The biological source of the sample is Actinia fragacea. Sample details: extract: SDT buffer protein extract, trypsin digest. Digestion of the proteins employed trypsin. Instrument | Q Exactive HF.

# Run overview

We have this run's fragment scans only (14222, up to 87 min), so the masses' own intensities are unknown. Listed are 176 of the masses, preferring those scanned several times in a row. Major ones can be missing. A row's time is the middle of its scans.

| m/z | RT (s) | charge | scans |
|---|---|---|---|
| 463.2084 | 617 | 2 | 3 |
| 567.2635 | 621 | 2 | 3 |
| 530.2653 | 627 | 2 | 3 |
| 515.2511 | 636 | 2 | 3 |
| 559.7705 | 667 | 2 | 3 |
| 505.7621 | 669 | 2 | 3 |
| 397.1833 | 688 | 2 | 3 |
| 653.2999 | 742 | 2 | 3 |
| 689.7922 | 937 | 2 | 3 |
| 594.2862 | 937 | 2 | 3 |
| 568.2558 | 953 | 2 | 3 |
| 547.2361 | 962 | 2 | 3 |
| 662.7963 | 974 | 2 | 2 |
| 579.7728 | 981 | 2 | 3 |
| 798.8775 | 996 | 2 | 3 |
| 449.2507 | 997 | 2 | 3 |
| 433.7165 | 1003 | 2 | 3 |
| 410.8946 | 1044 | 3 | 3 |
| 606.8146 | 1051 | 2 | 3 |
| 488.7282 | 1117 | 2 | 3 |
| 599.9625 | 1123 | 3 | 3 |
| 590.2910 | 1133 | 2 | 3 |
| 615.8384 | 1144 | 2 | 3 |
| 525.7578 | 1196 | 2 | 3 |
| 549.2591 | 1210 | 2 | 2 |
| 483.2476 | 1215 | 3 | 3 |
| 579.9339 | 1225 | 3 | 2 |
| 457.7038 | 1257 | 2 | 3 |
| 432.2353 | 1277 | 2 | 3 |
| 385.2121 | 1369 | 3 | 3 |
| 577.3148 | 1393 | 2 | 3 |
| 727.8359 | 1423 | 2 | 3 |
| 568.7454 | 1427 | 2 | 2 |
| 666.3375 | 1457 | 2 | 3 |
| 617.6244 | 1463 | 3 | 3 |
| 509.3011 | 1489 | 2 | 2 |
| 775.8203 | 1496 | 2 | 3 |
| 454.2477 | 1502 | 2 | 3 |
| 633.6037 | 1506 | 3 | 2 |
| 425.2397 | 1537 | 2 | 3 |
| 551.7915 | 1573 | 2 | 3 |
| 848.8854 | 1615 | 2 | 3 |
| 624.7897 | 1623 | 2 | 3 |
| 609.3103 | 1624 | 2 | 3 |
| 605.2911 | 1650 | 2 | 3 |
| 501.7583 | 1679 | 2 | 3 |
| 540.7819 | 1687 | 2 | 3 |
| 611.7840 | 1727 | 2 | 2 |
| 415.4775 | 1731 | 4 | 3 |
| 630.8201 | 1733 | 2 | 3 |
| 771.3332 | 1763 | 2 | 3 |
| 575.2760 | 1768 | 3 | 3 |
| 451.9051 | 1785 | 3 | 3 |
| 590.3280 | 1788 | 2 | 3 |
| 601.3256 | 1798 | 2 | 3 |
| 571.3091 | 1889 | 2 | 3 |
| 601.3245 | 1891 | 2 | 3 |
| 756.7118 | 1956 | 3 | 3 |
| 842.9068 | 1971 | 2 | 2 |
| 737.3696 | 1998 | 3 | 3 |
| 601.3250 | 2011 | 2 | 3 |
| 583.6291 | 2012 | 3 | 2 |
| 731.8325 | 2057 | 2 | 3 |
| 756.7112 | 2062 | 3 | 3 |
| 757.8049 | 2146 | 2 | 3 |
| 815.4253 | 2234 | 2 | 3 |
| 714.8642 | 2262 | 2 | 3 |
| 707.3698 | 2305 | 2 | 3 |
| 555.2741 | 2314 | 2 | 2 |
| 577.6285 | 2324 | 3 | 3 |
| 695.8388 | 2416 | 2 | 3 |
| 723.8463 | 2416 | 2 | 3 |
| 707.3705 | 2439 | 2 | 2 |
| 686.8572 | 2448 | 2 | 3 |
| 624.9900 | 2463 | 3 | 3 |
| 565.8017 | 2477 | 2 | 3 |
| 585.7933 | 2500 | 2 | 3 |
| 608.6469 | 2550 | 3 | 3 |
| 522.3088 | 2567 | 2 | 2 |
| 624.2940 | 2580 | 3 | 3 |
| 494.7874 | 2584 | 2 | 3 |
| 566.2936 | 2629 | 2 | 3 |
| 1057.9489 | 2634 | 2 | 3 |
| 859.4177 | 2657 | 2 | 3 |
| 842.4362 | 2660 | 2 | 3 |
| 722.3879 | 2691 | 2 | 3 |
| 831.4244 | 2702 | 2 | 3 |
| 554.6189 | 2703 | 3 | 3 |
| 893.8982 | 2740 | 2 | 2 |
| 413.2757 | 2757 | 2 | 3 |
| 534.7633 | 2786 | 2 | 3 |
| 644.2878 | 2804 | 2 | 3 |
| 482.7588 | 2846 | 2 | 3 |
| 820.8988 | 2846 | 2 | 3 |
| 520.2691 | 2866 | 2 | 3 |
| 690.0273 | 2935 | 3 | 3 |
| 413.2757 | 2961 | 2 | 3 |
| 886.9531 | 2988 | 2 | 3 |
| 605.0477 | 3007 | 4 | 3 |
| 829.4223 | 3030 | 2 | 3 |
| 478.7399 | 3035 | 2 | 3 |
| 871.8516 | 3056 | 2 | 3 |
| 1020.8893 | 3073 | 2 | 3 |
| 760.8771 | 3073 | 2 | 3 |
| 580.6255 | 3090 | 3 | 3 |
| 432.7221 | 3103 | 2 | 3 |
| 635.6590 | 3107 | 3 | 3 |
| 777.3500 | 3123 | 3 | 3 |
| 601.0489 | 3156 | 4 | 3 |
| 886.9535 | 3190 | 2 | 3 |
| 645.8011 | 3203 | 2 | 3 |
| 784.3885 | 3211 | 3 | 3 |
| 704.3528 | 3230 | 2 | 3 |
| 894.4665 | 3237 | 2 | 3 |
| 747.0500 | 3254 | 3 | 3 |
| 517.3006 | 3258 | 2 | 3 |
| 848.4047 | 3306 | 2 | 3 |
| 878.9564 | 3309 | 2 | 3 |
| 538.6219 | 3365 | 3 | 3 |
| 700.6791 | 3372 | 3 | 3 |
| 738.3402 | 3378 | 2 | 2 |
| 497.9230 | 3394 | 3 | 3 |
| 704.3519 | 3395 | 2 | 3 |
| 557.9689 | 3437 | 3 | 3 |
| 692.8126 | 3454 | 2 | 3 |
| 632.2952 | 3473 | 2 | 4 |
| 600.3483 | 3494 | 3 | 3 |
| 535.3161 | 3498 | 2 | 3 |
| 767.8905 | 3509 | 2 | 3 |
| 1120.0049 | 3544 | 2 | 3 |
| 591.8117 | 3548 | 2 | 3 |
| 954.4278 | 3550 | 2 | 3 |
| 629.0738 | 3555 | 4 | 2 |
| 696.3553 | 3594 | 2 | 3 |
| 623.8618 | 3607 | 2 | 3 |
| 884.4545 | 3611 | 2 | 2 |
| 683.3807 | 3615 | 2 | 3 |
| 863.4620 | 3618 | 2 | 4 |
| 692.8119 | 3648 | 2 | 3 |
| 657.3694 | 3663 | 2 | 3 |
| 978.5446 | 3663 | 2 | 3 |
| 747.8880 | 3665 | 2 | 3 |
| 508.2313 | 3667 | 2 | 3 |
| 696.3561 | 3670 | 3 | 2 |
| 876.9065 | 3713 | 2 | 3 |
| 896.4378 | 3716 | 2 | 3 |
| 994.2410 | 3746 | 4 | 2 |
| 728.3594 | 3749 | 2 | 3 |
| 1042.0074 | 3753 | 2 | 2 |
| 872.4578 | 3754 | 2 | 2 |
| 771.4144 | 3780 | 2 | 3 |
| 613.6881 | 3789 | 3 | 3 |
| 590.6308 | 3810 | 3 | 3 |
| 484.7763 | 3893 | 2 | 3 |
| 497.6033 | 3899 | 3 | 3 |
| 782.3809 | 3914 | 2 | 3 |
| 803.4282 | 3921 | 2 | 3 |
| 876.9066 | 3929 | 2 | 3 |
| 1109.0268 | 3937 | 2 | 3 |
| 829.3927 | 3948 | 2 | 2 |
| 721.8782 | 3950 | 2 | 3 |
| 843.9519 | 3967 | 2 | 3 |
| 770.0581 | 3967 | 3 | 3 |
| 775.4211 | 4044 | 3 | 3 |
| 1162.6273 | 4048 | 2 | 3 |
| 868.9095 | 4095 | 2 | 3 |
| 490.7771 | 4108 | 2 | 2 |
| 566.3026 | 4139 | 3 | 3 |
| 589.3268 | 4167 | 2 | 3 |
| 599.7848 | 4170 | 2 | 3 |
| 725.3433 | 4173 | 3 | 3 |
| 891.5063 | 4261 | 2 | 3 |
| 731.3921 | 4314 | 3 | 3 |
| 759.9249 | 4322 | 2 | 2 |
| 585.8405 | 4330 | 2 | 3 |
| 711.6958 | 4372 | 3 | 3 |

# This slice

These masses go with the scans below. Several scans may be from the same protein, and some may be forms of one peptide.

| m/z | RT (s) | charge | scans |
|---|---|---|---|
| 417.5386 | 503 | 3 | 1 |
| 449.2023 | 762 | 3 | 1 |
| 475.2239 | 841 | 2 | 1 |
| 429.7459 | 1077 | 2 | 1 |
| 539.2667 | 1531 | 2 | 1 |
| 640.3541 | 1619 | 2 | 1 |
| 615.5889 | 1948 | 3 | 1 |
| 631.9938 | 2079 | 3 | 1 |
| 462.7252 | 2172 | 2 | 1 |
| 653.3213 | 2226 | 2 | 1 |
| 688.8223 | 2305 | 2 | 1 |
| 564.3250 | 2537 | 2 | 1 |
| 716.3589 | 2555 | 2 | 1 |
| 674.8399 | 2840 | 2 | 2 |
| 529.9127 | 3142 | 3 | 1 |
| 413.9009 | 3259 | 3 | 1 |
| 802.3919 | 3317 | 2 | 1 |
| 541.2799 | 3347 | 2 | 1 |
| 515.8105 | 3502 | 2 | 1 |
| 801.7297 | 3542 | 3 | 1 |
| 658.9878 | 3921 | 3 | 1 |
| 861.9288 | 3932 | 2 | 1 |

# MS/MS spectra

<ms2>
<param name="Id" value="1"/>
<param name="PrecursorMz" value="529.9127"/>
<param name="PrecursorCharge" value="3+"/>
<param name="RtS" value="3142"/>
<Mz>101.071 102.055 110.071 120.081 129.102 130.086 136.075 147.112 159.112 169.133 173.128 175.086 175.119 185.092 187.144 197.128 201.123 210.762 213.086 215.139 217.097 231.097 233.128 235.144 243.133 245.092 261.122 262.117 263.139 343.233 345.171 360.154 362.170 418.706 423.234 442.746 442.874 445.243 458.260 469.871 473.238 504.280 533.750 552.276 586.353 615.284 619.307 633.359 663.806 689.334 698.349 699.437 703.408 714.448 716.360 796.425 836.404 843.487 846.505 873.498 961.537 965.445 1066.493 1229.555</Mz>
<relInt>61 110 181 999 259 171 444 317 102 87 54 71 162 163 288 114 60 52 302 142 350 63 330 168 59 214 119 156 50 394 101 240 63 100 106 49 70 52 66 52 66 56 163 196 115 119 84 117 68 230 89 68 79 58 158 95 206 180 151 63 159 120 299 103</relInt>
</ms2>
Assigned peaks:
y1 +R: 175.119
y3 +FT: 423.234
y4 +E: 552.276
y5 +H: 689.334
y5(2+): 345.171
y6 +F: 836.404
y6(2+): 418.706
y7 +E: 965.445
y8 +T: 1066.493
y8(2+): 533.750
y9 +Y: 1229.555
y9(2+): 615.284
y10(2+) +P: 663.806
y10(3+): 442.874
b2 +FN: 262.117
b2-NH3: 245.092
int. PYT: 362.170
imm E: 102.055
imm H: 110.071
imm F: 120.081
imm Y: 136.075
Proposed peptide: FNPYTEFHEFTR
Assignment confidence: 99%
Source protein: EF-hand domain-containing protein D2-like (LOC116296524, A0A6P8HVH6, Actinia tenebrosa)

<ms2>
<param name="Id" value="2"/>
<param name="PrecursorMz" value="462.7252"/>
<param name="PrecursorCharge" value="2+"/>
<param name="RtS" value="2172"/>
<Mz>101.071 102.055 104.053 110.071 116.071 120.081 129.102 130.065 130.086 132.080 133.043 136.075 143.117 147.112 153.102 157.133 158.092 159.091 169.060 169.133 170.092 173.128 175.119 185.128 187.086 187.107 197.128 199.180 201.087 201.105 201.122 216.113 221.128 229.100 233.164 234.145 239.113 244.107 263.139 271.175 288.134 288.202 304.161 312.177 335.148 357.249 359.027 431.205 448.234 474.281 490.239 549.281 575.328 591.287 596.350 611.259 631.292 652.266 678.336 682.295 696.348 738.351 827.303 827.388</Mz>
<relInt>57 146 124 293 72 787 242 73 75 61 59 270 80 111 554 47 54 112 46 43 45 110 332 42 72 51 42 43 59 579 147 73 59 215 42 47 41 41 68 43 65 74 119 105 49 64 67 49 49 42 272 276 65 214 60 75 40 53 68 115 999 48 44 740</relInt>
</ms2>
Assigned peaks:
y1 +R: 175.119
y2 +L: 288.202
y3 +C(+57.02): 448.234
y4 +T: 549.281
y5 +F: 696.348
y6 +M: 827.388
b2 +PM: 229.100
y1-NH3: 158.092
y2-NH3: 271.175
y3-NH3: 431.205
y5-H2O: 678.336
a2: 201.105
imm M: 104.053
imm F: 120.081
imm C(cam): 133.043
Proposed peptide: PMFTC(+57.02)LR
Assignment confidence: 99%
Source protein: Uncharacterized protein LOC116299336 (LOC116299336, A0A6P8I9C2, Actinia tenebrosa)

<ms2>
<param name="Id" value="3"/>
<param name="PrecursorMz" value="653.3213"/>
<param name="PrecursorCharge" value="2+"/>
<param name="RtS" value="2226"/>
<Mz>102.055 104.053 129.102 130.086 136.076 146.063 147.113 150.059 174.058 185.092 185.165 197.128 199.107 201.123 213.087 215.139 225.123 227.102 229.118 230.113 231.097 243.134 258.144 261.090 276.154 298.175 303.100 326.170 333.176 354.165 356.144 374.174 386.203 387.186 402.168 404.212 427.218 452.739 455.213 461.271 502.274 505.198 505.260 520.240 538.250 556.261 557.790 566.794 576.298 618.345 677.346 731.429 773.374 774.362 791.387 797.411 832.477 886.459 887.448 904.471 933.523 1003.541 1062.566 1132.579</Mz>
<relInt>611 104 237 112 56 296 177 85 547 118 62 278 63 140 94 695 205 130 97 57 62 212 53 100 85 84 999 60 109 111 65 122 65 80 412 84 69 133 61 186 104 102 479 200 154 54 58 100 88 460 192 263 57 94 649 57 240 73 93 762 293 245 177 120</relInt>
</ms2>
Assigned peaks:
y1 +K: 147.113
y3 +EG: 333.176
y4 +K: 461.271
y8: 904.471
y8(2+): 452.739
y9 +V: 1003.541
y9(2+): 502.274
y10 +E: 1132.579
y10(2+): 566.794
b1 +(+42.01)-M: 174.058
b2 +E: 303.100
b3 +V: 402.168
y1-H2O: 129.102
y1-NH3: 130.086
y8-H2O: 886.459
y8-NH3: 887.448
y10-H2O(2+): 557.790
a1: 146.063
a3: 374.174
int. EKE: 387.186
imm E: 102.055
imm M: 104.053
Proposed peptide: (+42.01)-MEVEKGEKEGK
Assignment confidence: 70%
Could also be: (+42.01)-MEVEKGEKGEK, 20%
Source protein: Uncharacterized protein LOC116291018 (LOC116291018, A0A6P8HMW7, Actinia tenebrosa), if the peptide is right
Probably mixed in: ELETTIITQEK (2+), giving b2 243.134, y2 276.154, y3 404.212, y4 505.260, y5 618.345, y6 731.429, y7 832.477, y8 933.523, y9 1062.566

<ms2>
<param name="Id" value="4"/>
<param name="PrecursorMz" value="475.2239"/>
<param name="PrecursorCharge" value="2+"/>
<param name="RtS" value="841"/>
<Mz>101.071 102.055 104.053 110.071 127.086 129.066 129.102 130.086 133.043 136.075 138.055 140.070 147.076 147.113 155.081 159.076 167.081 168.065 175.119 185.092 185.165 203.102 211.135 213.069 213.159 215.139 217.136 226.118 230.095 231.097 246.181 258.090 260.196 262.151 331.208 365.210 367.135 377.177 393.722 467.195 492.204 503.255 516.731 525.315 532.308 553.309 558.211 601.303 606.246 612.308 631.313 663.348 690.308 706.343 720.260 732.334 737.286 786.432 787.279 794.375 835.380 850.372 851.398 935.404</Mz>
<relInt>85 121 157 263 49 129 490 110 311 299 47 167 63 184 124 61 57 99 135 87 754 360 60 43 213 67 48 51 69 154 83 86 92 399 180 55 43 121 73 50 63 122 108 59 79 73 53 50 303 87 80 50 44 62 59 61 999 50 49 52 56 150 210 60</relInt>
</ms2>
Assigned peaks:
y1 +R: 175.119
y2 +S: 262.151
y3 +D: 377.177
y4 +D: 492.204
y5 +N: 606.246
y6 +M: 737.286
y7 +I: 850.372
b2 +VI: 213.159
y6-NH3: 720.260
a2: 185.165
imm M: 104.053
Proposed peptide: VIMNDDSR
Assignment confidence: 99%
Source protein: Uncharacterized protein LOC116305851 isoform X1 (LOC116305851, A0A6P8IWC8, Actinia tenebrosa)

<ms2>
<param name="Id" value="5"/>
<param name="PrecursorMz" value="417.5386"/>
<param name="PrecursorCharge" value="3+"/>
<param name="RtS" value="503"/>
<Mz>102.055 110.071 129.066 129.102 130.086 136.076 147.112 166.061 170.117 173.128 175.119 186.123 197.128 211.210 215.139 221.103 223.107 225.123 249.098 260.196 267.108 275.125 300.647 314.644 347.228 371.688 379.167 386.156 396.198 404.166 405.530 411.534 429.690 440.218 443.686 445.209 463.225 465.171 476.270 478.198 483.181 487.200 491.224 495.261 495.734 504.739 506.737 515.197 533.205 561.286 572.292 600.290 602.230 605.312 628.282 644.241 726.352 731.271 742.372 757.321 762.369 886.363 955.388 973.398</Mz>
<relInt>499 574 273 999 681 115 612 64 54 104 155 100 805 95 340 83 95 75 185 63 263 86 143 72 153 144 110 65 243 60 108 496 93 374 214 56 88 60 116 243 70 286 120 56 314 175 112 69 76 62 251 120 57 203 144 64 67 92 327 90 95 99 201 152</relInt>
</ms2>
Assigned peaks:
y1 +K: 147.112
y2 +I: 260.196
y3 +S: 347.228
y4 +E: 476.270
y5 +E: 605.312
y6 +H: 742.372
y6(2+): 371.688
y7(2+) +H: 440.218
y8(2+) +E: 504.739
y9(2+) +I: 561.286
y1-H2O: 129.102
y1-NH3: 130.086
y8-H2O(2+): 495.734
b2-H2O: 225.123
b4-H2O: 491.224
b5-H2O: 628.282
b5-H2O(2+): 314.644
b6-H2O: 757.321
b6-H2O(2+): 379.167
b7-H2O: 886.363
b7-H2O(2+): 443.686
b8-H2O: 973.398
b8-H2O(2+): 487.200
a1: 102.055
a2: 215.139
p-H2O(3+): 411.534
int. EH-H2O: 249.098
int. EH: 267.108
int. HH: 275.125
int. EHH-H2O: 386.156
int. EHH: 404.166
int. HEES: 483.181
int. EHHE: 533.205
imm H: 110.071
Proposed peptide: EIEHHEESIK
Assignment confidence: 99%
Source protein: ATP synthase F1 subunit epsilon (LOC116298165, A0A6P8I3I4, Actinia tenebrosa)

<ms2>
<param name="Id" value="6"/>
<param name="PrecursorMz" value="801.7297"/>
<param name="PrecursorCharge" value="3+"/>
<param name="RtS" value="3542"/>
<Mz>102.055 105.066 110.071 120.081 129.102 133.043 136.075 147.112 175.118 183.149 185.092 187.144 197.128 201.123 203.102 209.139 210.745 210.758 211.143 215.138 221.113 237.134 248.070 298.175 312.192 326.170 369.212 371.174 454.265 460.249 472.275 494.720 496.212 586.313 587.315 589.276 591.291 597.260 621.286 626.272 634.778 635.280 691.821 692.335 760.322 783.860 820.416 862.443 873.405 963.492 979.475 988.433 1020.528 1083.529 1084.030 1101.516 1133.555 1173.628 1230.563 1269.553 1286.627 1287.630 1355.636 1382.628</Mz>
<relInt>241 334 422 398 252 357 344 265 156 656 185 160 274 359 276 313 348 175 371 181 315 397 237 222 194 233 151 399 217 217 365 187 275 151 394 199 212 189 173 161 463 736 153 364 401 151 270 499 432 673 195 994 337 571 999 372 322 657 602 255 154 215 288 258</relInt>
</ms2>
Assigned peaks:
y1 +K: 147.112
y4 +QAN: 460.249
y5 +M: 591.291
y6 +T: 692.335
y8 +GI: 862.443
y9 +T: 963.492
y11 +PI: 1173.628
y11(2+): 587.315
b5: 496.212
b6 +T: 597.260
b7 +Y: 760.322
b8 +I: 873.405
b9 +D: 988.433
b9(2+): 494.720
b10 +I: 1101.516
b11 +E: 1230.563
y1-H2O: 129.102
int. PIT: 312.192
int. PITG: 369.212
imm E: 102.055
imm H: 110.071
imm Y: 136.075
Proposed peptide: ASEHATYIDIEPITGITMQANK
Assignment confidence: 99%
Source protein: Lysosome membrane protein 2-like (LOC116293645, A0A6P8HPG7, Actinia tenebrosa)

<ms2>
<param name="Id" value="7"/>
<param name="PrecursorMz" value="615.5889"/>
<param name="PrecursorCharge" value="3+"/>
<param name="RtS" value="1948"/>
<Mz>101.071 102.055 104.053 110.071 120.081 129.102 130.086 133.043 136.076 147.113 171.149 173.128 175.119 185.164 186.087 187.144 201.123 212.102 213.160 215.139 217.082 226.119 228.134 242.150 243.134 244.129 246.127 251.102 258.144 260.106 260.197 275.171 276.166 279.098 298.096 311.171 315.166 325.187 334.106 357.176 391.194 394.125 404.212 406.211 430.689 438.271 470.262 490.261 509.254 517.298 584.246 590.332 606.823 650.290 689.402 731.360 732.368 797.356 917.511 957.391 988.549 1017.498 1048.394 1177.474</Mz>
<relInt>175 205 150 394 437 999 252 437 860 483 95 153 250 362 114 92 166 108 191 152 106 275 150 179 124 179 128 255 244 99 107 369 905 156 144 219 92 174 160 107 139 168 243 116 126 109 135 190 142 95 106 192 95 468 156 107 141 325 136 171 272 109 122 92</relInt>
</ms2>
Assigned peaks:
y1 +R: 175.119
y2 +T: 276.166
y3 +D: 391.194
y4 +V: 490.261
y5 +C(+57.02): 650.290
y6 +F: 797.356
y7 +C(+57.02): 957.391
y9 +GY: 1177.474
b2 +IQ: 242.150
b8: 1048.394
imm Q: 101.071
imm E: 102.055
imm H: 110.071
imm F: 120.081
imm C(cam): 133.043
imm Y: 136.076
Proposed peptide: IQC(+57.02)HEGYC(+57.02)FC(+57.02)VDTR
Assignment confidence: 99%
Source protein: Uncharacterized protein LOC116299336 (LOC116299336, A0A6P8I9C2, Actinia tenebrosa)

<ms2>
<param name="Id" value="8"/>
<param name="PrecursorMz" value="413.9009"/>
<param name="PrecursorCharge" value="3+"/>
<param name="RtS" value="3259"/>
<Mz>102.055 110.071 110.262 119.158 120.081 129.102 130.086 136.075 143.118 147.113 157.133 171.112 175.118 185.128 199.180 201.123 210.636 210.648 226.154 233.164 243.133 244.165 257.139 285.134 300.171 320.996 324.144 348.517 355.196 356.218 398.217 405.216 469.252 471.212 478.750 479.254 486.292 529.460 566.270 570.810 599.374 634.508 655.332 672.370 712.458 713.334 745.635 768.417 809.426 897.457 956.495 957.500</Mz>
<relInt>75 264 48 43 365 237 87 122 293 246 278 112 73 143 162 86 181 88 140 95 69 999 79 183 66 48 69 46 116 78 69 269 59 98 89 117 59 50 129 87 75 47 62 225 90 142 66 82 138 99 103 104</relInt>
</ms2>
Assigned peaks:
y1 +K: 147.113
y2 +P: 244.165
y4 +LE: 486.292
y5 +W: 672.370
y6 +H: 809.426
y6(2+): 405.216
y7 +F: 956.495
y7(2+): 478.750
y9(2+) +AI: 570.810
b2 +VA: 171.112
y1-H2O: 129.102
y1-NH3: 130.086
y2-H2O: 226.154
y3-H2O: 355.196
y5-NH3: 655.332
a2: 143.118
int. AI-CO: 157.133
int. AI: 185.128
int. LE: 243.133
int. FH-CO: 257.139
int. FH: 285.134
int. WL: 300.171
int. HW: 324.144
int. IFH: 398.217
int. AIFH: 469.252
int. FHW: 471.212
int. HWLE: 566.270
imm E: 102.055
imm H: 110.071
imm F: 120.081
y7 isotope: 957.500
Proposed peptide: VAIFHWLEPK
Assignment confidence: 99%
Source protein: receptor protein-tyrosine kinase (LOC116300137, A0A6P8IBQ2, Actinia tenebrosa)

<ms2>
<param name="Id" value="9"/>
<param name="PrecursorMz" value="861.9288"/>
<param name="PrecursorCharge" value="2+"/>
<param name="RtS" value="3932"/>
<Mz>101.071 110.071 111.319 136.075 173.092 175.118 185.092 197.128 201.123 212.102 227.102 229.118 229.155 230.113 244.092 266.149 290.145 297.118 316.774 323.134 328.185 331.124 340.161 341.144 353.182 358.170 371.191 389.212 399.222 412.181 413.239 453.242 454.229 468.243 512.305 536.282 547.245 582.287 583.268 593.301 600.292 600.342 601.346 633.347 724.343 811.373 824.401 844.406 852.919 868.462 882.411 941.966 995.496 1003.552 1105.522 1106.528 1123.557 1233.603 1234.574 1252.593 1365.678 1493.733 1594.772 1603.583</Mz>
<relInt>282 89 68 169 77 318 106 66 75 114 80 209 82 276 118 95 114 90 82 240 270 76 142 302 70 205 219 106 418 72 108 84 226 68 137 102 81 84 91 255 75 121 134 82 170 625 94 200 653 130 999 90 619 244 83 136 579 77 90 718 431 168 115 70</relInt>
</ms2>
Assigned peaks:
y1 +R: 175.118
y2 +D: 290.145
y3 +V: 389.212
y4 +F: 536.282
y5 +G: 593.301
y6 +M: 724.343
y7 +S: 811.373
y8 +A: 882.411
y9 +L: 995.496
y10 +Q: 1123.557
y11 +E: 1252.593
y12 +L: 1365.678
y13 +Q: 1493.733
y14 +T: 1594.772
b2 +QT: 230.113
b3 +Q: 358.170
b5 +LE: 600.292
y10-NH3: 1106.528
y11-H2O: 1234.574
b2-H2O: 212.102
b3-H2O: 340.161
b3-NH3: 341.144
b4-H2O: 453.242
b4-NH3: 454.229
b5-H2O: 582.287
b5-NH3: 583.268
a1: 101.071
p-H2O(2+): 852.919
int. QLE-H2O: 353.182
int. QLE: 371.191
Proposed peptide: QTQLEQLASMGFVDR
Assignment confidence: 99%
Source protein: Ubiquilin (LOC116300096, A0A6P8IDY6, Actinia tenebrosa)

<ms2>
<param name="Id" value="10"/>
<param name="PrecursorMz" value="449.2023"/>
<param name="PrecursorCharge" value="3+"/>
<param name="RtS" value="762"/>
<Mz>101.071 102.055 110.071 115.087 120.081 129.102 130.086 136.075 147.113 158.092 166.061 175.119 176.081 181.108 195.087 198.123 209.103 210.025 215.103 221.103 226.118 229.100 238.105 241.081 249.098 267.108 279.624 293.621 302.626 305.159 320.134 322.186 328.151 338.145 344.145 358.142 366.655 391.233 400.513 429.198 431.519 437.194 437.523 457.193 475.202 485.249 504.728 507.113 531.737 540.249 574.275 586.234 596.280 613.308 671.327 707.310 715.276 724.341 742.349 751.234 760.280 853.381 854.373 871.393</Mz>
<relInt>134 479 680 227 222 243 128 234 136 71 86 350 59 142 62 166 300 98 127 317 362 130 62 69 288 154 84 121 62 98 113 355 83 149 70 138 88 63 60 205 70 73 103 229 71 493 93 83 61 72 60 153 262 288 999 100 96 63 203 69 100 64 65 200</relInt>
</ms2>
Assigned peaks:
y1 +R: 175.119
y2 +F: 322.186
y3 +Y: 485.249
y4 +Q: 613.308
y5 +E: 742.349
y6 +E: 871.393
y7(2+) +H: 504.728
y8(2+) +A: 540.249
b2 +EH: 267.108
b3 +A: 338.145
b4 +H: 475.202
b4(2+): 238.105
b5(2+) +E: 302.626
y1-NH3: 158.092
y2-NH3: 305.159
y4-NH3: 596.280
y5-H2O: 724.341
y6-H2O: 853.381
y6-NH3: 854.373
y8-NH3(2+): 531.737
b2-H2O: 249.098
b3-H2O: 320.134
b4-H2O: 457.193
b4-H2O(2+): 229.100
b5-H2O(2+): 293.621
b6-H2O: 715.276
b6-H2O(2+): 358.142
a1: 102.055
int. HA-CO: 181.108
int. HA: 209.103
imm Q: 101.071
imm H: 110.071
imm F: 120.081
imm Y: 136.075
Proposed peptide: EHAHEEQYFR
Assignment confidence: 99%
Source protein: ATP synthase F1 subunit epsilon (LOC116298165, A0A6P8I3I4, Actinia tenebrosa)

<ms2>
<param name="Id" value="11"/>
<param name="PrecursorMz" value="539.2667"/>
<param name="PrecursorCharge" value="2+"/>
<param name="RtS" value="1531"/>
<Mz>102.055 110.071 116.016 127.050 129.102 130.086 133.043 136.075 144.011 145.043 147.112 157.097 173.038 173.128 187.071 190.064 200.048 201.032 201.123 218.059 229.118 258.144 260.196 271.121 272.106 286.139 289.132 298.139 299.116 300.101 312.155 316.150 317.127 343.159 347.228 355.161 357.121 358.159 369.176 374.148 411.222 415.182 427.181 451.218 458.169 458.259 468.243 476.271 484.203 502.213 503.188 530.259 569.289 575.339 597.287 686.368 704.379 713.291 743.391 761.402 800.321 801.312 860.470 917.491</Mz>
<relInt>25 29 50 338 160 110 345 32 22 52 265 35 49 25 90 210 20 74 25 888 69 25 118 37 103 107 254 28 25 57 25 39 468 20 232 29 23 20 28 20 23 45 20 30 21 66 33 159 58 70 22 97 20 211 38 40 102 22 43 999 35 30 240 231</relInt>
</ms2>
Assigned peaks:
y1 +K: 147.112
y2 +I: 260.196
y6: 761.402
y7 +V: 860.470
y8 +G: 917.491
b2 +C(+57.02)G: 218.059
b3 +V: 317.127
b5 +NA: 502.213
y1-H2O: 129.102
y1-NH3: 130.086
b2-H2O: 200.048
b3-H2O: 299.116
b5-H2O: 484.203
b7-H2O: 800.321
b7-NH3: 801.312
a1: 133.043
a2: 190.064
a3: 289.132
p-H2O(2+): 530.259
int. GV: 157.097
Proposed peptide: C(+57.02)GVNARC(+57.02)IK
Assignment confidence: 99%
Source protein: Fibropellin-1-like (LOC116299772, A0A6P8IEL2, Actinia tenebrosa)

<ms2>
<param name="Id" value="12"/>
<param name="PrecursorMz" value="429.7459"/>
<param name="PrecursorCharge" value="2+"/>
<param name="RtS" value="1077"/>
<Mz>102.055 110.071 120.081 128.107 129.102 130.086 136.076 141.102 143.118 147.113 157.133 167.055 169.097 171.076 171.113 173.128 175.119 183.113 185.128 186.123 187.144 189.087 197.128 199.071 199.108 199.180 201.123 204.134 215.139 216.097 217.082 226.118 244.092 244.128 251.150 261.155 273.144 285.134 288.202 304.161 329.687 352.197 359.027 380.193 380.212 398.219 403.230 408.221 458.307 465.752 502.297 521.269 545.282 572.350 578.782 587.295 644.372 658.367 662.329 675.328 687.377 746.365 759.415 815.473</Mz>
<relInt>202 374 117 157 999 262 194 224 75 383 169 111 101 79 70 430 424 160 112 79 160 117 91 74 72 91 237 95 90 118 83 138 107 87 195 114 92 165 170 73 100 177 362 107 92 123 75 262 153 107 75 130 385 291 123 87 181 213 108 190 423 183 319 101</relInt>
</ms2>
Assigned peaks:
y1 +K: 147.113
y2 +N: 261.155
y3 +F: 408.221
y4 +H: 545.282
y4(2+): 273.144
y5 +L: 658.367
y5(2+): 329.687
y6 +T: 759.415
y6(2+): 380.212
b2 +VT: 201.123
y1-H2O: 129.102
y1-NH3: 130.086
y2-NH3: 244.128
b2-H2O: 183.113
a2: 173.128
int. TLH: 352.197
int. LHF: 398.219
imm H: 110.071
imm F: 120.081
Proposed peptide: VTLHFNK
Assignment confidence: 99%
Source protein: Uncharacterized protein LOC116305851 isoform X1 (LOC116305851, A0A6P8IWC8, Actinia tenebrosa)

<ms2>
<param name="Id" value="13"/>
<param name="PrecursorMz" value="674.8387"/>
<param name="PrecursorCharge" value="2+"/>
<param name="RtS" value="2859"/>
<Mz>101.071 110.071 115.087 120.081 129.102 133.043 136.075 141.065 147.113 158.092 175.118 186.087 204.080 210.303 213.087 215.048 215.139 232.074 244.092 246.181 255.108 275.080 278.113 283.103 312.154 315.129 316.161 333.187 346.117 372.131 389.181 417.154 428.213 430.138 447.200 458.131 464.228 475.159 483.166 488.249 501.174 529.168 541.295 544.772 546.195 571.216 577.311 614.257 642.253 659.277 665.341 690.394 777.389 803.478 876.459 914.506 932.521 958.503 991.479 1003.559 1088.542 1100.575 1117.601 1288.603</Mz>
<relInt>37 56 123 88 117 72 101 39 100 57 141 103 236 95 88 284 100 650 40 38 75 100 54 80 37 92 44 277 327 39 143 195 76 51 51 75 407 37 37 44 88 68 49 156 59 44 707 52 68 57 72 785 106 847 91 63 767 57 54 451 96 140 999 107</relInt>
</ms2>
Assigned peaks:
y1 +R: 175.118
y3 +GT: 333.187
y4 +M: 464.228
y5 +I: 577.311
y6 +I: 690.394
y7 +L: 803.478
y8 +E: 932.521
y9 +A: 1003.559
y10 +N: 1117.601
b2 +AC(+57.02): 232.074
b3 +N: 346.117
b4 +A: 417.154
b5 +E: 546.195
b6 +L: 659.277
y1-NH3: 158.092
y3-NH3: 316.161
y4-NH3: 447.200
y8-H2O: 914.506
y10-NH3: 1100.575
b5-NH3: 529.168
b6-NH3: 642.253
a2: 204.080
int. NA: 186.087
int. C(+57.02)N: 275.080
int. NAE: 315.129
int. NAEL: 428.213
int. C(+57.02)NAE: 475.159
imm C(cam): 133.043
Proposed peptide: AC(+57.02)NAELIIMGTR
Assignment confidence: 99%
Source protein: Uncharacterized protein LOC116290039 (LOC116290039, A0A6P8H8X8, Actinia tenebrosa)

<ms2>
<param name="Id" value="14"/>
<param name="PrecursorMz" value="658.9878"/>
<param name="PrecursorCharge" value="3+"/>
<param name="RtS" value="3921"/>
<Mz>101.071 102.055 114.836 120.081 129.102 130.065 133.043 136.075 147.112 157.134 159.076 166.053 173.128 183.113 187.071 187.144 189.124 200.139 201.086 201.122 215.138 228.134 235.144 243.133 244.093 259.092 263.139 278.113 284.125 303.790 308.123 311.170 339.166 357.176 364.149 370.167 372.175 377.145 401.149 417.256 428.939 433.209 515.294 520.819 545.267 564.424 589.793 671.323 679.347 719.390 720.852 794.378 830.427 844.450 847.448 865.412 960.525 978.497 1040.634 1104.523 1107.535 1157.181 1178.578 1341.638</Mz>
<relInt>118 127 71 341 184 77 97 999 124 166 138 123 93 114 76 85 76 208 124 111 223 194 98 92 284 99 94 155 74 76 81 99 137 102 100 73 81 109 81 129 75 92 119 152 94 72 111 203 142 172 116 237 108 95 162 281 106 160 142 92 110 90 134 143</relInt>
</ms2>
Assigned peaks:
y3 +KNR: 417.256
y5 +FD: 679.347
y6 +D: 794.378
y7 +A: 865.412
y7(2+): 433.209
y8 +L: 978.497
y9 +E: 1107.535
y10 +A: 1178.578
y10(2+): 589.793
y11 +Y: 1341.638
y11(2+): 671.323
y12(2+) +V: 720.852
b3 +SGY: 308.123
y9-H2O(2+): 545.267
int. YAE: 364.149
imm E: 102.055
imm F: 120.081
imm Y: 136.075
Proposed peptide: SGYNIVYAELADFDKNR
Assignment confidence: 99%
Source protein: Uncharacterized protein LOC116287767 isoform X1 (LOC116287767, A0A6P8H4F4, Actinia tenebrosa)

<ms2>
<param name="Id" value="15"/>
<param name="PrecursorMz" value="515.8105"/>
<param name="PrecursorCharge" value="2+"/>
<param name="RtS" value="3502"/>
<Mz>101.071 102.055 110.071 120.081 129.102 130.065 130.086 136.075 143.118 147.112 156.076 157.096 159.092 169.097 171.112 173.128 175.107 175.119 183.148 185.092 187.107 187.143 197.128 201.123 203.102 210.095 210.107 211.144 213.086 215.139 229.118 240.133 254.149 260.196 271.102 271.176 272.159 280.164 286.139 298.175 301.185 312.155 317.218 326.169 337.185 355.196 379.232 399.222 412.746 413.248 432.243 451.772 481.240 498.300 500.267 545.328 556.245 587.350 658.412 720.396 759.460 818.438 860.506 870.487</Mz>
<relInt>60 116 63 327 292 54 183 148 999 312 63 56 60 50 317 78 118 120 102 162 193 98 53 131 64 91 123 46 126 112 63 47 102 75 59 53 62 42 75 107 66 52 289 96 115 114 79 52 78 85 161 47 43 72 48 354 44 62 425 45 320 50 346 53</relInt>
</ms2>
Assigned peaks:
y1 +K: 147.112
y2 +I: 260.196
y3 +G: 317.218
y4 +D: 432.243
y5 +L: 545.328
y6 +L: 658.412
y7 +T: 759.460
y8 +T: 860.506
b2 +GL: 171.112
b3 +T: 272.159
y1-H2O: 129.102
y1-NH3: 130.086
b3-H2O: 254.149
b4-H2O: 355.196
a2: 143.118
int. TT-CO: 175.107
int. TT-H2O: 185.092
int. LT-CO: 187.143
int. LT-H2O: 197.128
int. LD-CO: 201.123
int. TT: 203.102
int. LT: 215.139
int. LD: 229.118
int. LDG: 286.139
int. LLDG: 399.222
Proposed peptide: GLTTLLDGIK
Assignment confidence: 99%
Source protein: Deleted in malignant brain tumors 1 protein-like (LOC116299051, A0A6P8I4Q3, Actinia tenebrosa)

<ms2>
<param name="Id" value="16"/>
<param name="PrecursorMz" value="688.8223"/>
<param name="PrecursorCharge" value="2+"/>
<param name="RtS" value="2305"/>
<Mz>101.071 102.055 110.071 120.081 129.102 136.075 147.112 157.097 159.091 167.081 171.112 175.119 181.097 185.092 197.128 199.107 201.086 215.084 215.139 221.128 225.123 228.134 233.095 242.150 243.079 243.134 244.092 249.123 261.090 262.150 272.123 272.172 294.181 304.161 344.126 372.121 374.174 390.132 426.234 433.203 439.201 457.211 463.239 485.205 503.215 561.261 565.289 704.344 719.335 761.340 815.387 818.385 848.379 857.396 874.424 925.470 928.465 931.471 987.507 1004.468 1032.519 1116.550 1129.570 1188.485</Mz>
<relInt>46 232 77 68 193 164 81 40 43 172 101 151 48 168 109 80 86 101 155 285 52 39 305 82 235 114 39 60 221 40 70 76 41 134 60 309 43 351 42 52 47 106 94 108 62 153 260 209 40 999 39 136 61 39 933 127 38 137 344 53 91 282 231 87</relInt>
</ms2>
Assigned peaks:
y1 +R: 175.119
y2 +E: 304.161
y3 +E: 433.203
y4 +Q: 561.261
y6 +AE: 761.340
y7 +L: 874.424
y8 +I: 987.507
y9 +E: 1116.550
b2 +EM: 261.090
b3 +E: 390.132
b4 +I: 503.215
y7-NH3: 857.396
b2-H2O: 243.079
b3-H2O: 372.121
b4-H2O: 485.205
a1: 102.055
a2: 233.095
int. AE: 201.086
int. EI-CO: 215.139
int. EI-H2O: 225.123
int. EI: 243.134
int. MEI: 374.174
imm Q: 101.071
Proposed peptide: EMEILAEQEER
Assignment confidence: 99%
Source protein: EF-hand domain-containing protein D2-like (LOC116296524, A0A6P8HVH6, Actinia tenebrosa)

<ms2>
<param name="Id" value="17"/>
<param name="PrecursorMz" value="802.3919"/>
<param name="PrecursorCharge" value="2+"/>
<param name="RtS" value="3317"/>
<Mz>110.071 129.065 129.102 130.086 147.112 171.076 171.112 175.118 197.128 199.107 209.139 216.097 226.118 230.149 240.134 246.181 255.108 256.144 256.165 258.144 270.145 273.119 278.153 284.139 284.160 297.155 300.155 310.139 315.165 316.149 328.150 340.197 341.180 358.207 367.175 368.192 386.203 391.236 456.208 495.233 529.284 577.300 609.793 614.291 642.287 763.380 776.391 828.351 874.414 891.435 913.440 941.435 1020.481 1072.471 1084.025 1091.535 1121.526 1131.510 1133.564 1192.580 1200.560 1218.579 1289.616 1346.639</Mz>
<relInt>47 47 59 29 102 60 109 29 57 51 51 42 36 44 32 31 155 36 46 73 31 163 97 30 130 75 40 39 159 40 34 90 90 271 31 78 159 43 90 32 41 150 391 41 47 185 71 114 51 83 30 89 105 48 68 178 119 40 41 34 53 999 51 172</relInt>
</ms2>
Assigned peaks:
y1 +K: 147.112
y2 +M: 278.153
y3 +I: 391.236
y5 +GE: 577.300
y6 +W: 763.380
y7 +Q: 891.435
y8 +E: 1020.481
y9 +T: 1121.526
y10 +P: 1218.579
y10(2+): 609.793
y11 +A: 1289.616
y12 +G: 1346.639
b3 +SGI: 258.144
b4 +G: 315.165
b5 +A: 386.203
y1-H2O: 129.102
y1-NH3: 130.086
y7-NH3: 874.414
y10-H2O: 1200.560
b3-H2O: 240.134
b4-H2O: 297.155
b5-H2O: 368.192
a3: 230.149
a5: 358.207
int. GA: 129.065
int. GI: 171.112
int. PT: 199.107
int. GAP: 226.118
int. APT: 270.145
int. GEI: 300.155
int. PTE-H2O: 310.139
int. PTE: 328.150
int. PTEQ: 456.208
int. PTEQW: 642.287
Proposed peptide: SGIGAPTEQWGEIMK
Assignment confidence: 99%
Source protein: Uncharacterized protein LOC116290039 (LOC116290039, A0A6P8H8X8, Actinia tenebrosa)

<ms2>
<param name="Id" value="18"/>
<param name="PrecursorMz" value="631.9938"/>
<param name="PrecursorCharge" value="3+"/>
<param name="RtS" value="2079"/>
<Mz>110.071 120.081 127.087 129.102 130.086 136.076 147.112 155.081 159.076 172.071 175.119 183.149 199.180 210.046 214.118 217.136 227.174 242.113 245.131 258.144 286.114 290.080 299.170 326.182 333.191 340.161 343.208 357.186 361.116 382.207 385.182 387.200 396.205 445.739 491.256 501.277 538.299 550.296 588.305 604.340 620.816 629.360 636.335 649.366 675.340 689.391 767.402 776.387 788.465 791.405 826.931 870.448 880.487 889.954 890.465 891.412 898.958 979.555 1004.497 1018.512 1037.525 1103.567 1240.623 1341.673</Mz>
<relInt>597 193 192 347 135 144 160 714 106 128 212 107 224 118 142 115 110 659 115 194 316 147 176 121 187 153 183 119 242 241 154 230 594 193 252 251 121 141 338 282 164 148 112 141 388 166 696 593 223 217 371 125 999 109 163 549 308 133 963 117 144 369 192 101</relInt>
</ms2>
Assigned peaks:
y1 +R: 175.119
y3 +PA: 343.208
y5 +GT: 501.277
y6 +S: 588.305
y7 +S: 675.340
y8 +T: 776.387
y9 +D: 891.412
y10 +L: 1004.497
y11 +V: 1103.567
y12 +H: 1240.623
y12(2+): 620.816
y13 +T: 1341.673
y16(2+) +PLT: 826.931
y17(2+) +S: 870.448
y18(2+) +G: 898.958
b2 +PG: 155.081
b3 +S: 242.113
b8: 791.405
b8(2+): 396.205
b9 +V: 890.465
b9(2+): 445.739
y3-NH3: 326.182
y18-H2O(2+): 889.954
b7-H2O: 636.335
b8-H2O(2+): 387.200
a2: 127.087
a3: 214.118
int. GT: 159.076
int. TTH: 340.161
int. PLTTH: 550.296
int. PLTTHV: 649.366
imm H: 110.071
Proposed peptide: PGSPLTTHVLDTSSGTPAR
Assignment confidence: 99%
Source protein: hydroxyisourate hydrolase (LOC116300288, A0A6P8I8T9, Actinia tenebrosa)

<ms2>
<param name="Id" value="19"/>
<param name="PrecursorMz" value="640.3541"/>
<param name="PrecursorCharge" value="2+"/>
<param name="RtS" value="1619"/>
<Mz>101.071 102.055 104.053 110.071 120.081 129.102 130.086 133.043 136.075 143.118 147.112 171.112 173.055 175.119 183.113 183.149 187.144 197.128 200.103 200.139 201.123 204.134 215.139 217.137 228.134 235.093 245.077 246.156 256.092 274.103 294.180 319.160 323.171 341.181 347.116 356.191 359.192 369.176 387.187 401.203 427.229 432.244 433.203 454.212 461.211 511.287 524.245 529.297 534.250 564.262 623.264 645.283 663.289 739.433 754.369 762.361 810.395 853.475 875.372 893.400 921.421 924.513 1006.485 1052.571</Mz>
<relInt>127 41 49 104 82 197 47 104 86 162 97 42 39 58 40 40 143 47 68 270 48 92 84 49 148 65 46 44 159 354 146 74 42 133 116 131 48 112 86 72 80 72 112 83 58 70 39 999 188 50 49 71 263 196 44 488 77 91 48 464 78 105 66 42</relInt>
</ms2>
Assigned peaks:
y1 +K: 147.112
y4 +PTS: 432.244
y5 +P: 529.297
y7 +PI: 739.433
y8 +N: 853.475
y9 +A: 924.513
y10 +Q: 1052.571
b2 +NL: 228.134
b3 +Q: 356.191
b4 +A: 427.229
y1-H2O: 129.102
y1-NH3: 130.086
y5-H2O: 511.287
b5-NH3: 524.245
a2: 200.139
imm Q: 101.071
Proposed peptide: NLQANPIPPTSK
Assignment confidence: 99%
Source protein: Ubiquinone biosynthesis monooxygenase COQ6, mitochondrial-like (LOC116287572, A0A6P8HBQ5, Actinia tenebrosa)

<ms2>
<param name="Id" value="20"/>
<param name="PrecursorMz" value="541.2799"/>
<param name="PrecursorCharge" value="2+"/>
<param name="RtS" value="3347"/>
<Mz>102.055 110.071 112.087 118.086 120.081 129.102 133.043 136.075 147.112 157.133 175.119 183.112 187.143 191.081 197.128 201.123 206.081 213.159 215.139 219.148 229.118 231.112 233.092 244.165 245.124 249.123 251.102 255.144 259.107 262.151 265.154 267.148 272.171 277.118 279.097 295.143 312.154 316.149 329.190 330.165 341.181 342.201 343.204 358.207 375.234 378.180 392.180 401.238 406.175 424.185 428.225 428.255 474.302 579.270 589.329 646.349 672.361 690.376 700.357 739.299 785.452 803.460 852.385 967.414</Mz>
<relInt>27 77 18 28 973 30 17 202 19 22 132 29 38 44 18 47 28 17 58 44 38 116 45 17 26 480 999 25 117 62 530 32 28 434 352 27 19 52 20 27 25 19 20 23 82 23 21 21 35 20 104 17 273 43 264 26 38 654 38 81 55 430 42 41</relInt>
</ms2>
Assigned peaks:
y1 +R: 175.119
y2 +S: 262.151
y3 +I: 375.234
y4 +V: 474.302
y5 +D: 589.329
y6 +T: 690.376
y7 +L: 803.460
b2 +DY: 279.097
b3 +L: 392.180
y2-NH3: 245.124
y3-NH3: 358.207
y6-H2O: 672.361
y7-H2O: 785.452
a2: 251.102
int. IS-H2O: 183.112
int. LT-CO: 187.143
int. LT-H2O: 197.128
int. IS: 201.123
int. VI: 213.159
int. LT: 215.139
int. LTD-H2O: 312.154
int. TDV: 316.149
int. LTD: 330.165
imm R-NH3: 112.087
imm Y: 136.075
Proposed peptide: DYLTDVISR
Assignment confidence: 99%
Source protein: N-acetylglucosamine-6-sulfatase-like (LOC116287356, A0A6P8H2R4, Actinia tenebrosa)

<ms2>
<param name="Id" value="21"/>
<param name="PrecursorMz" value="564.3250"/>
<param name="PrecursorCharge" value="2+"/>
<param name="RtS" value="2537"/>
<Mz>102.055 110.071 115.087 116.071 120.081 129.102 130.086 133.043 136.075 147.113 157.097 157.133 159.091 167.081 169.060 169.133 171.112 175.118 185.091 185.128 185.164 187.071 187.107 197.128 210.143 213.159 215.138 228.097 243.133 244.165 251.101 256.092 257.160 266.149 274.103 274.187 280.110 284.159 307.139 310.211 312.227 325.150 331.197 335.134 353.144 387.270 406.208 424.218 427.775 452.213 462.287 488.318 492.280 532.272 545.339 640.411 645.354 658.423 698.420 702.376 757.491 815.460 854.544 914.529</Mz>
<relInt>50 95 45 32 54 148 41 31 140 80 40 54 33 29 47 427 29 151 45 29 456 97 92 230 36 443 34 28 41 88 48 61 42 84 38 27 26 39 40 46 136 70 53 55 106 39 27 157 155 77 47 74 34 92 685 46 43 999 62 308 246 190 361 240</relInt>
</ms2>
Assigned peaks:
y1 +R: 175.118
y2 +V: 274.187
y3 +I: 387.270
y4 +T: 488.318
y5 +G: 545.339
y6 +L: 658.423
y7 +V: 757.491
y8 +P: 854.544
y8(2+): 427.775
b2 +EG: 187.071
b3 +S: 274.103
y2-NH3: 257.160
y6-H2O: 640.411
y9-H2O(2+): 462.287
b2-H2O: 169.060
b3-H2O: 256.092
b4-H2O: 353.144
b5-H2O: 452.213
a1: 102.055
int. SP-CO: 157.097
int. SP-H2O: 167.081
int. PV-CO: 169.133
int. LG: 171.112
int. SP: 185.091
int. VL-CO: 185.164
int. PV: 197.128
int. VL: 213.159
int. TI: 215.138
int. SPV-H2O: 266.149
int. SPV: 284.159
int. PVL: 310.211
Proposed peptide: EGSPVLGTIVR
Assignment confidence: 99%
Source protein: Uncharacterized protein LOC116299336 (LOC116299336, A0A6P8I9C2, Actinia tenebrosa)

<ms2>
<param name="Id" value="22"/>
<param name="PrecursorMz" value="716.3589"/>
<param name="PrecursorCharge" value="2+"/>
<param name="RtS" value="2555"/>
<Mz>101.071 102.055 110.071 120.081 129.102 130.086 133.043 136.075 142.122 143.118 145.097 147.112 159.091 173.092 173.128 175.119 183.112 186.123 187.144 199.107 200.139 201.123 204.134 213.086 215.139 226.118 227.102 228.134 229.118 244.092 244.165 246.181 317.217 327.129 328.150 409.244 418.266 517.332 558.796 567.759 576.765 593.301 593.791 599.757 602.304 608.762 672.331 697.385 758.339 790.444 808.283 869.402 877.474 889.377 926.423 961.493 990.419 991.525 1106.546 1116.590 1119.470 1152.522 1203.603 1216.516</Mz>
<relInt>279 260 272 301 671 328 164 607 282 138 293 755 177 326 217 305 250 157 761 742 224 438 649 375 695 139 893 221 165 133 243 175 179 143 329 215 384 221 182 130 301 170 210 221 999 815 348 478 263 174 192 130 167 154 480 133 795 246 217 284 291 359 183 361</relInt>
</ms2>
Assigned peaks:
y1 +K: 147.112
y2 +G: 204.134
y3 +I: 317.217
y4 +T: 418.266
y5 +V: 517.332
y7 +C(+57.02)I: 790.444
y8 +S: 877.474
y9 +N: 991.525
y10 +D: 1106.546
y11 +P: 1203.603
y11(2+): 602.304
b2 +LD: 229.118
y1-H2O: 129.102
y1-NH3: 130.086
y2-H2O: 186.123
y11-H2O(2+): 593.301
y11-NH3(2+): 593.791
a2: 201.123
int. PDN: 327.129
imm C(cam): 133.043
Proposed peptide: LDPDNSC(+57.02)IVTIGK
Assignment confidence: 99%
Source protein: receptor protein-tyrosine kinase (LOC116300137, A0A6P8IBQ2, Actinia tenebrosa)

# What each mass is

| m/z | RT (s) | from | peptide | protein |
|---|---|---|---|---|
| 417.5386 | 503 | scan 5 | EIEHHEESIK | ATP synthase F1 subunit epsilon (A0A6P8I3I4) |
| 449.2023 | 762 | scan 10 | EHAHEEQYFR | ATP synthase F1 subunit epsilon (A0A6P8I3I4) |
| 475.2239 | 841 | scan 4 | VIMNDDSR | Uncharacterized protein LOC116305851 isoform X1 (A0A6P8IWC8) |
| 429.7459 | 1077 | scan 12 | VTLHFNK | Uncharacterized protein LOC116305851 isoform X1 (A0A6P8IWC8) |
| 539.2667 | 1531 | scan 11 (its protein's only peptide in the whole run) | C(+57.02)GVNARC(+57.02)IK | Fibropellin-1-like (A0A6P8IEL2) (rests on one peptide) |
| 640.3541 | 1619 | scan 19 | NLQANPIPPTSK | Ubiquinone biosynthesis monooxygenase COQ6, mitochondrial-like (A0A6P8HBQ5) |
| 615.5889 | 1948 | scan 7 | IQC(+57.02)HEGYC(+57.02)FC(+57.02)VDTR | Uncharacterized protein LOC116299336 (A0A6P8I9C2) |
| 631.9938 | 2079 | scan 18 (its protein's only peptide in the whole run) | PGSPLTTHVLDTSSGTPAR | hydroxyisourate hydrolase (A0A6P8I8T9) (rests on one peptide) |
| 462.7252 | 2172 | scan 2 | PMFTC(+57.02)LR | Uncharacterized protein LOC116299336 (A0A6P8I9C2) |
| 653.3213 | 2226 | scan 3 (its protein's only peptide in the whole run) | (+42.01)-MEVEKGEKEGK (uncertain) | Uncharacterized protein LOC116291018 (A0A6P8HMW7), if the peptide is right (rests on one peptide) |
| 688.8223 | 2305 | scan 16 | EMEILAEQEER | EF-hand domain-containing protein D2-like (A0A6P8HVH6) |
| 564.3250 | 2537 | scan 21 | EGSPVLGTIVR | Uncharacterized protein LOC116299336 (A0A6P8I9C2) |
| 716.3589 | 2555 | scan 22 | LDPDNSC(+57.02)IVTIGK | receptor protein-tyrosine kinase (A0A6P8IBQ2) |
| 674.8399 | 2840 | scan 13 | AC(+57.02)NAELIIMGTR | Uncharacterized protein LOC116290039 (A0A6P8H8X8) |
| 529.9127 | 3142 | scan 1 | FNPYTEFHEFTR | EF-hand domain-containing protein D2-like (A0A6P8HVH6) |
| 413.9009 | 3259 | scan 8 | VAIFHWLEPK | receptor protein-tyrosine kinase (A0A6P8IBQ2) |
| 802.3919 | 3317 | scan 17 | SGIGAPTEQWGEIMK | Uncharacterized protein LOC116290039 (A0A6P8H8X8) |
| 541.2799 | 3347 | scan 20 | DYLTDVISR | N-acetylglucosamine-6-sulfatase-like (A0A6P8H2R4) |
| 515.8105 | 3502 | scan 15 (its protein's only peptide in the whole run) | GLTTLLDGIK | Deleted in malignant brain tumors 1 protein-like (A0A6P8I4Q3) (rests on one peptide) |
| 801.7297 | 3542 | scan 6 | ASEHATYIDIEPITGITMQANK | Lysosome membrane protein 2-like (A0A6P8HPG7) |
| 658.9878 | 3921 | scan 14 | SGYNIVYAELADFDKNR | Uncharacterized protein LOC116287767 isoform X1 (A0A6P8H4F4) |
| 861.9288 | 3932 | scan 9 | QTQLEQLASMGFVDR | Ubiquilin (A0A6P8IDY6) |

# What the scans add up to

- Scans 1 and 16: 2 peptides of EF-hand domain-containing protein D2-like (LOC116296524, A0A6P8HVH6, Actinia tenebrosa). These scans cover residues 32-43 and 160-170 of its 195 residues.
- Scans 2, 7 and 21: 3 peptides of Uncharacterized protein LOC116299336 (LOC116299336, A0A6P8I9C2, Actinia tenebrosa). These scans cover residues 161-174, 367-377 and 395-401 of its 1321 residues.
- Scans 4 and 12: 2 peptides of Uncharacterized protein LOC116305851 isoform X1 (LOC116305851, A0A6P8IWC8, Actinia tenebrosa). These scans cover residues 81-95 of its 409 residues.
- Scans 5 and 10: 2 peptides of ATP synthase F1 subunit epsilon (LOC116298165, A0A6P8I3I4, Actinia tenebrosa). These scans cover residues 61-70 and 94-103 of its 129 residues.
- Scans 8 and 22: 2 peptides of receptor protein-tyrosine kinase (LOC116300137, A0A6P8IBQ2, Actinia tenebrosa). These scans cover residues 466-475 and 538-550 of its 1027 residues.
- Scans 13 and 17: 2 peptides of Uncharacterized protein LOC116290039 (LOC116290039, A0A6P8H8X8, Actinia tenebrosa). These scans cover residues 56-70 and 114-125 of its 156 residues.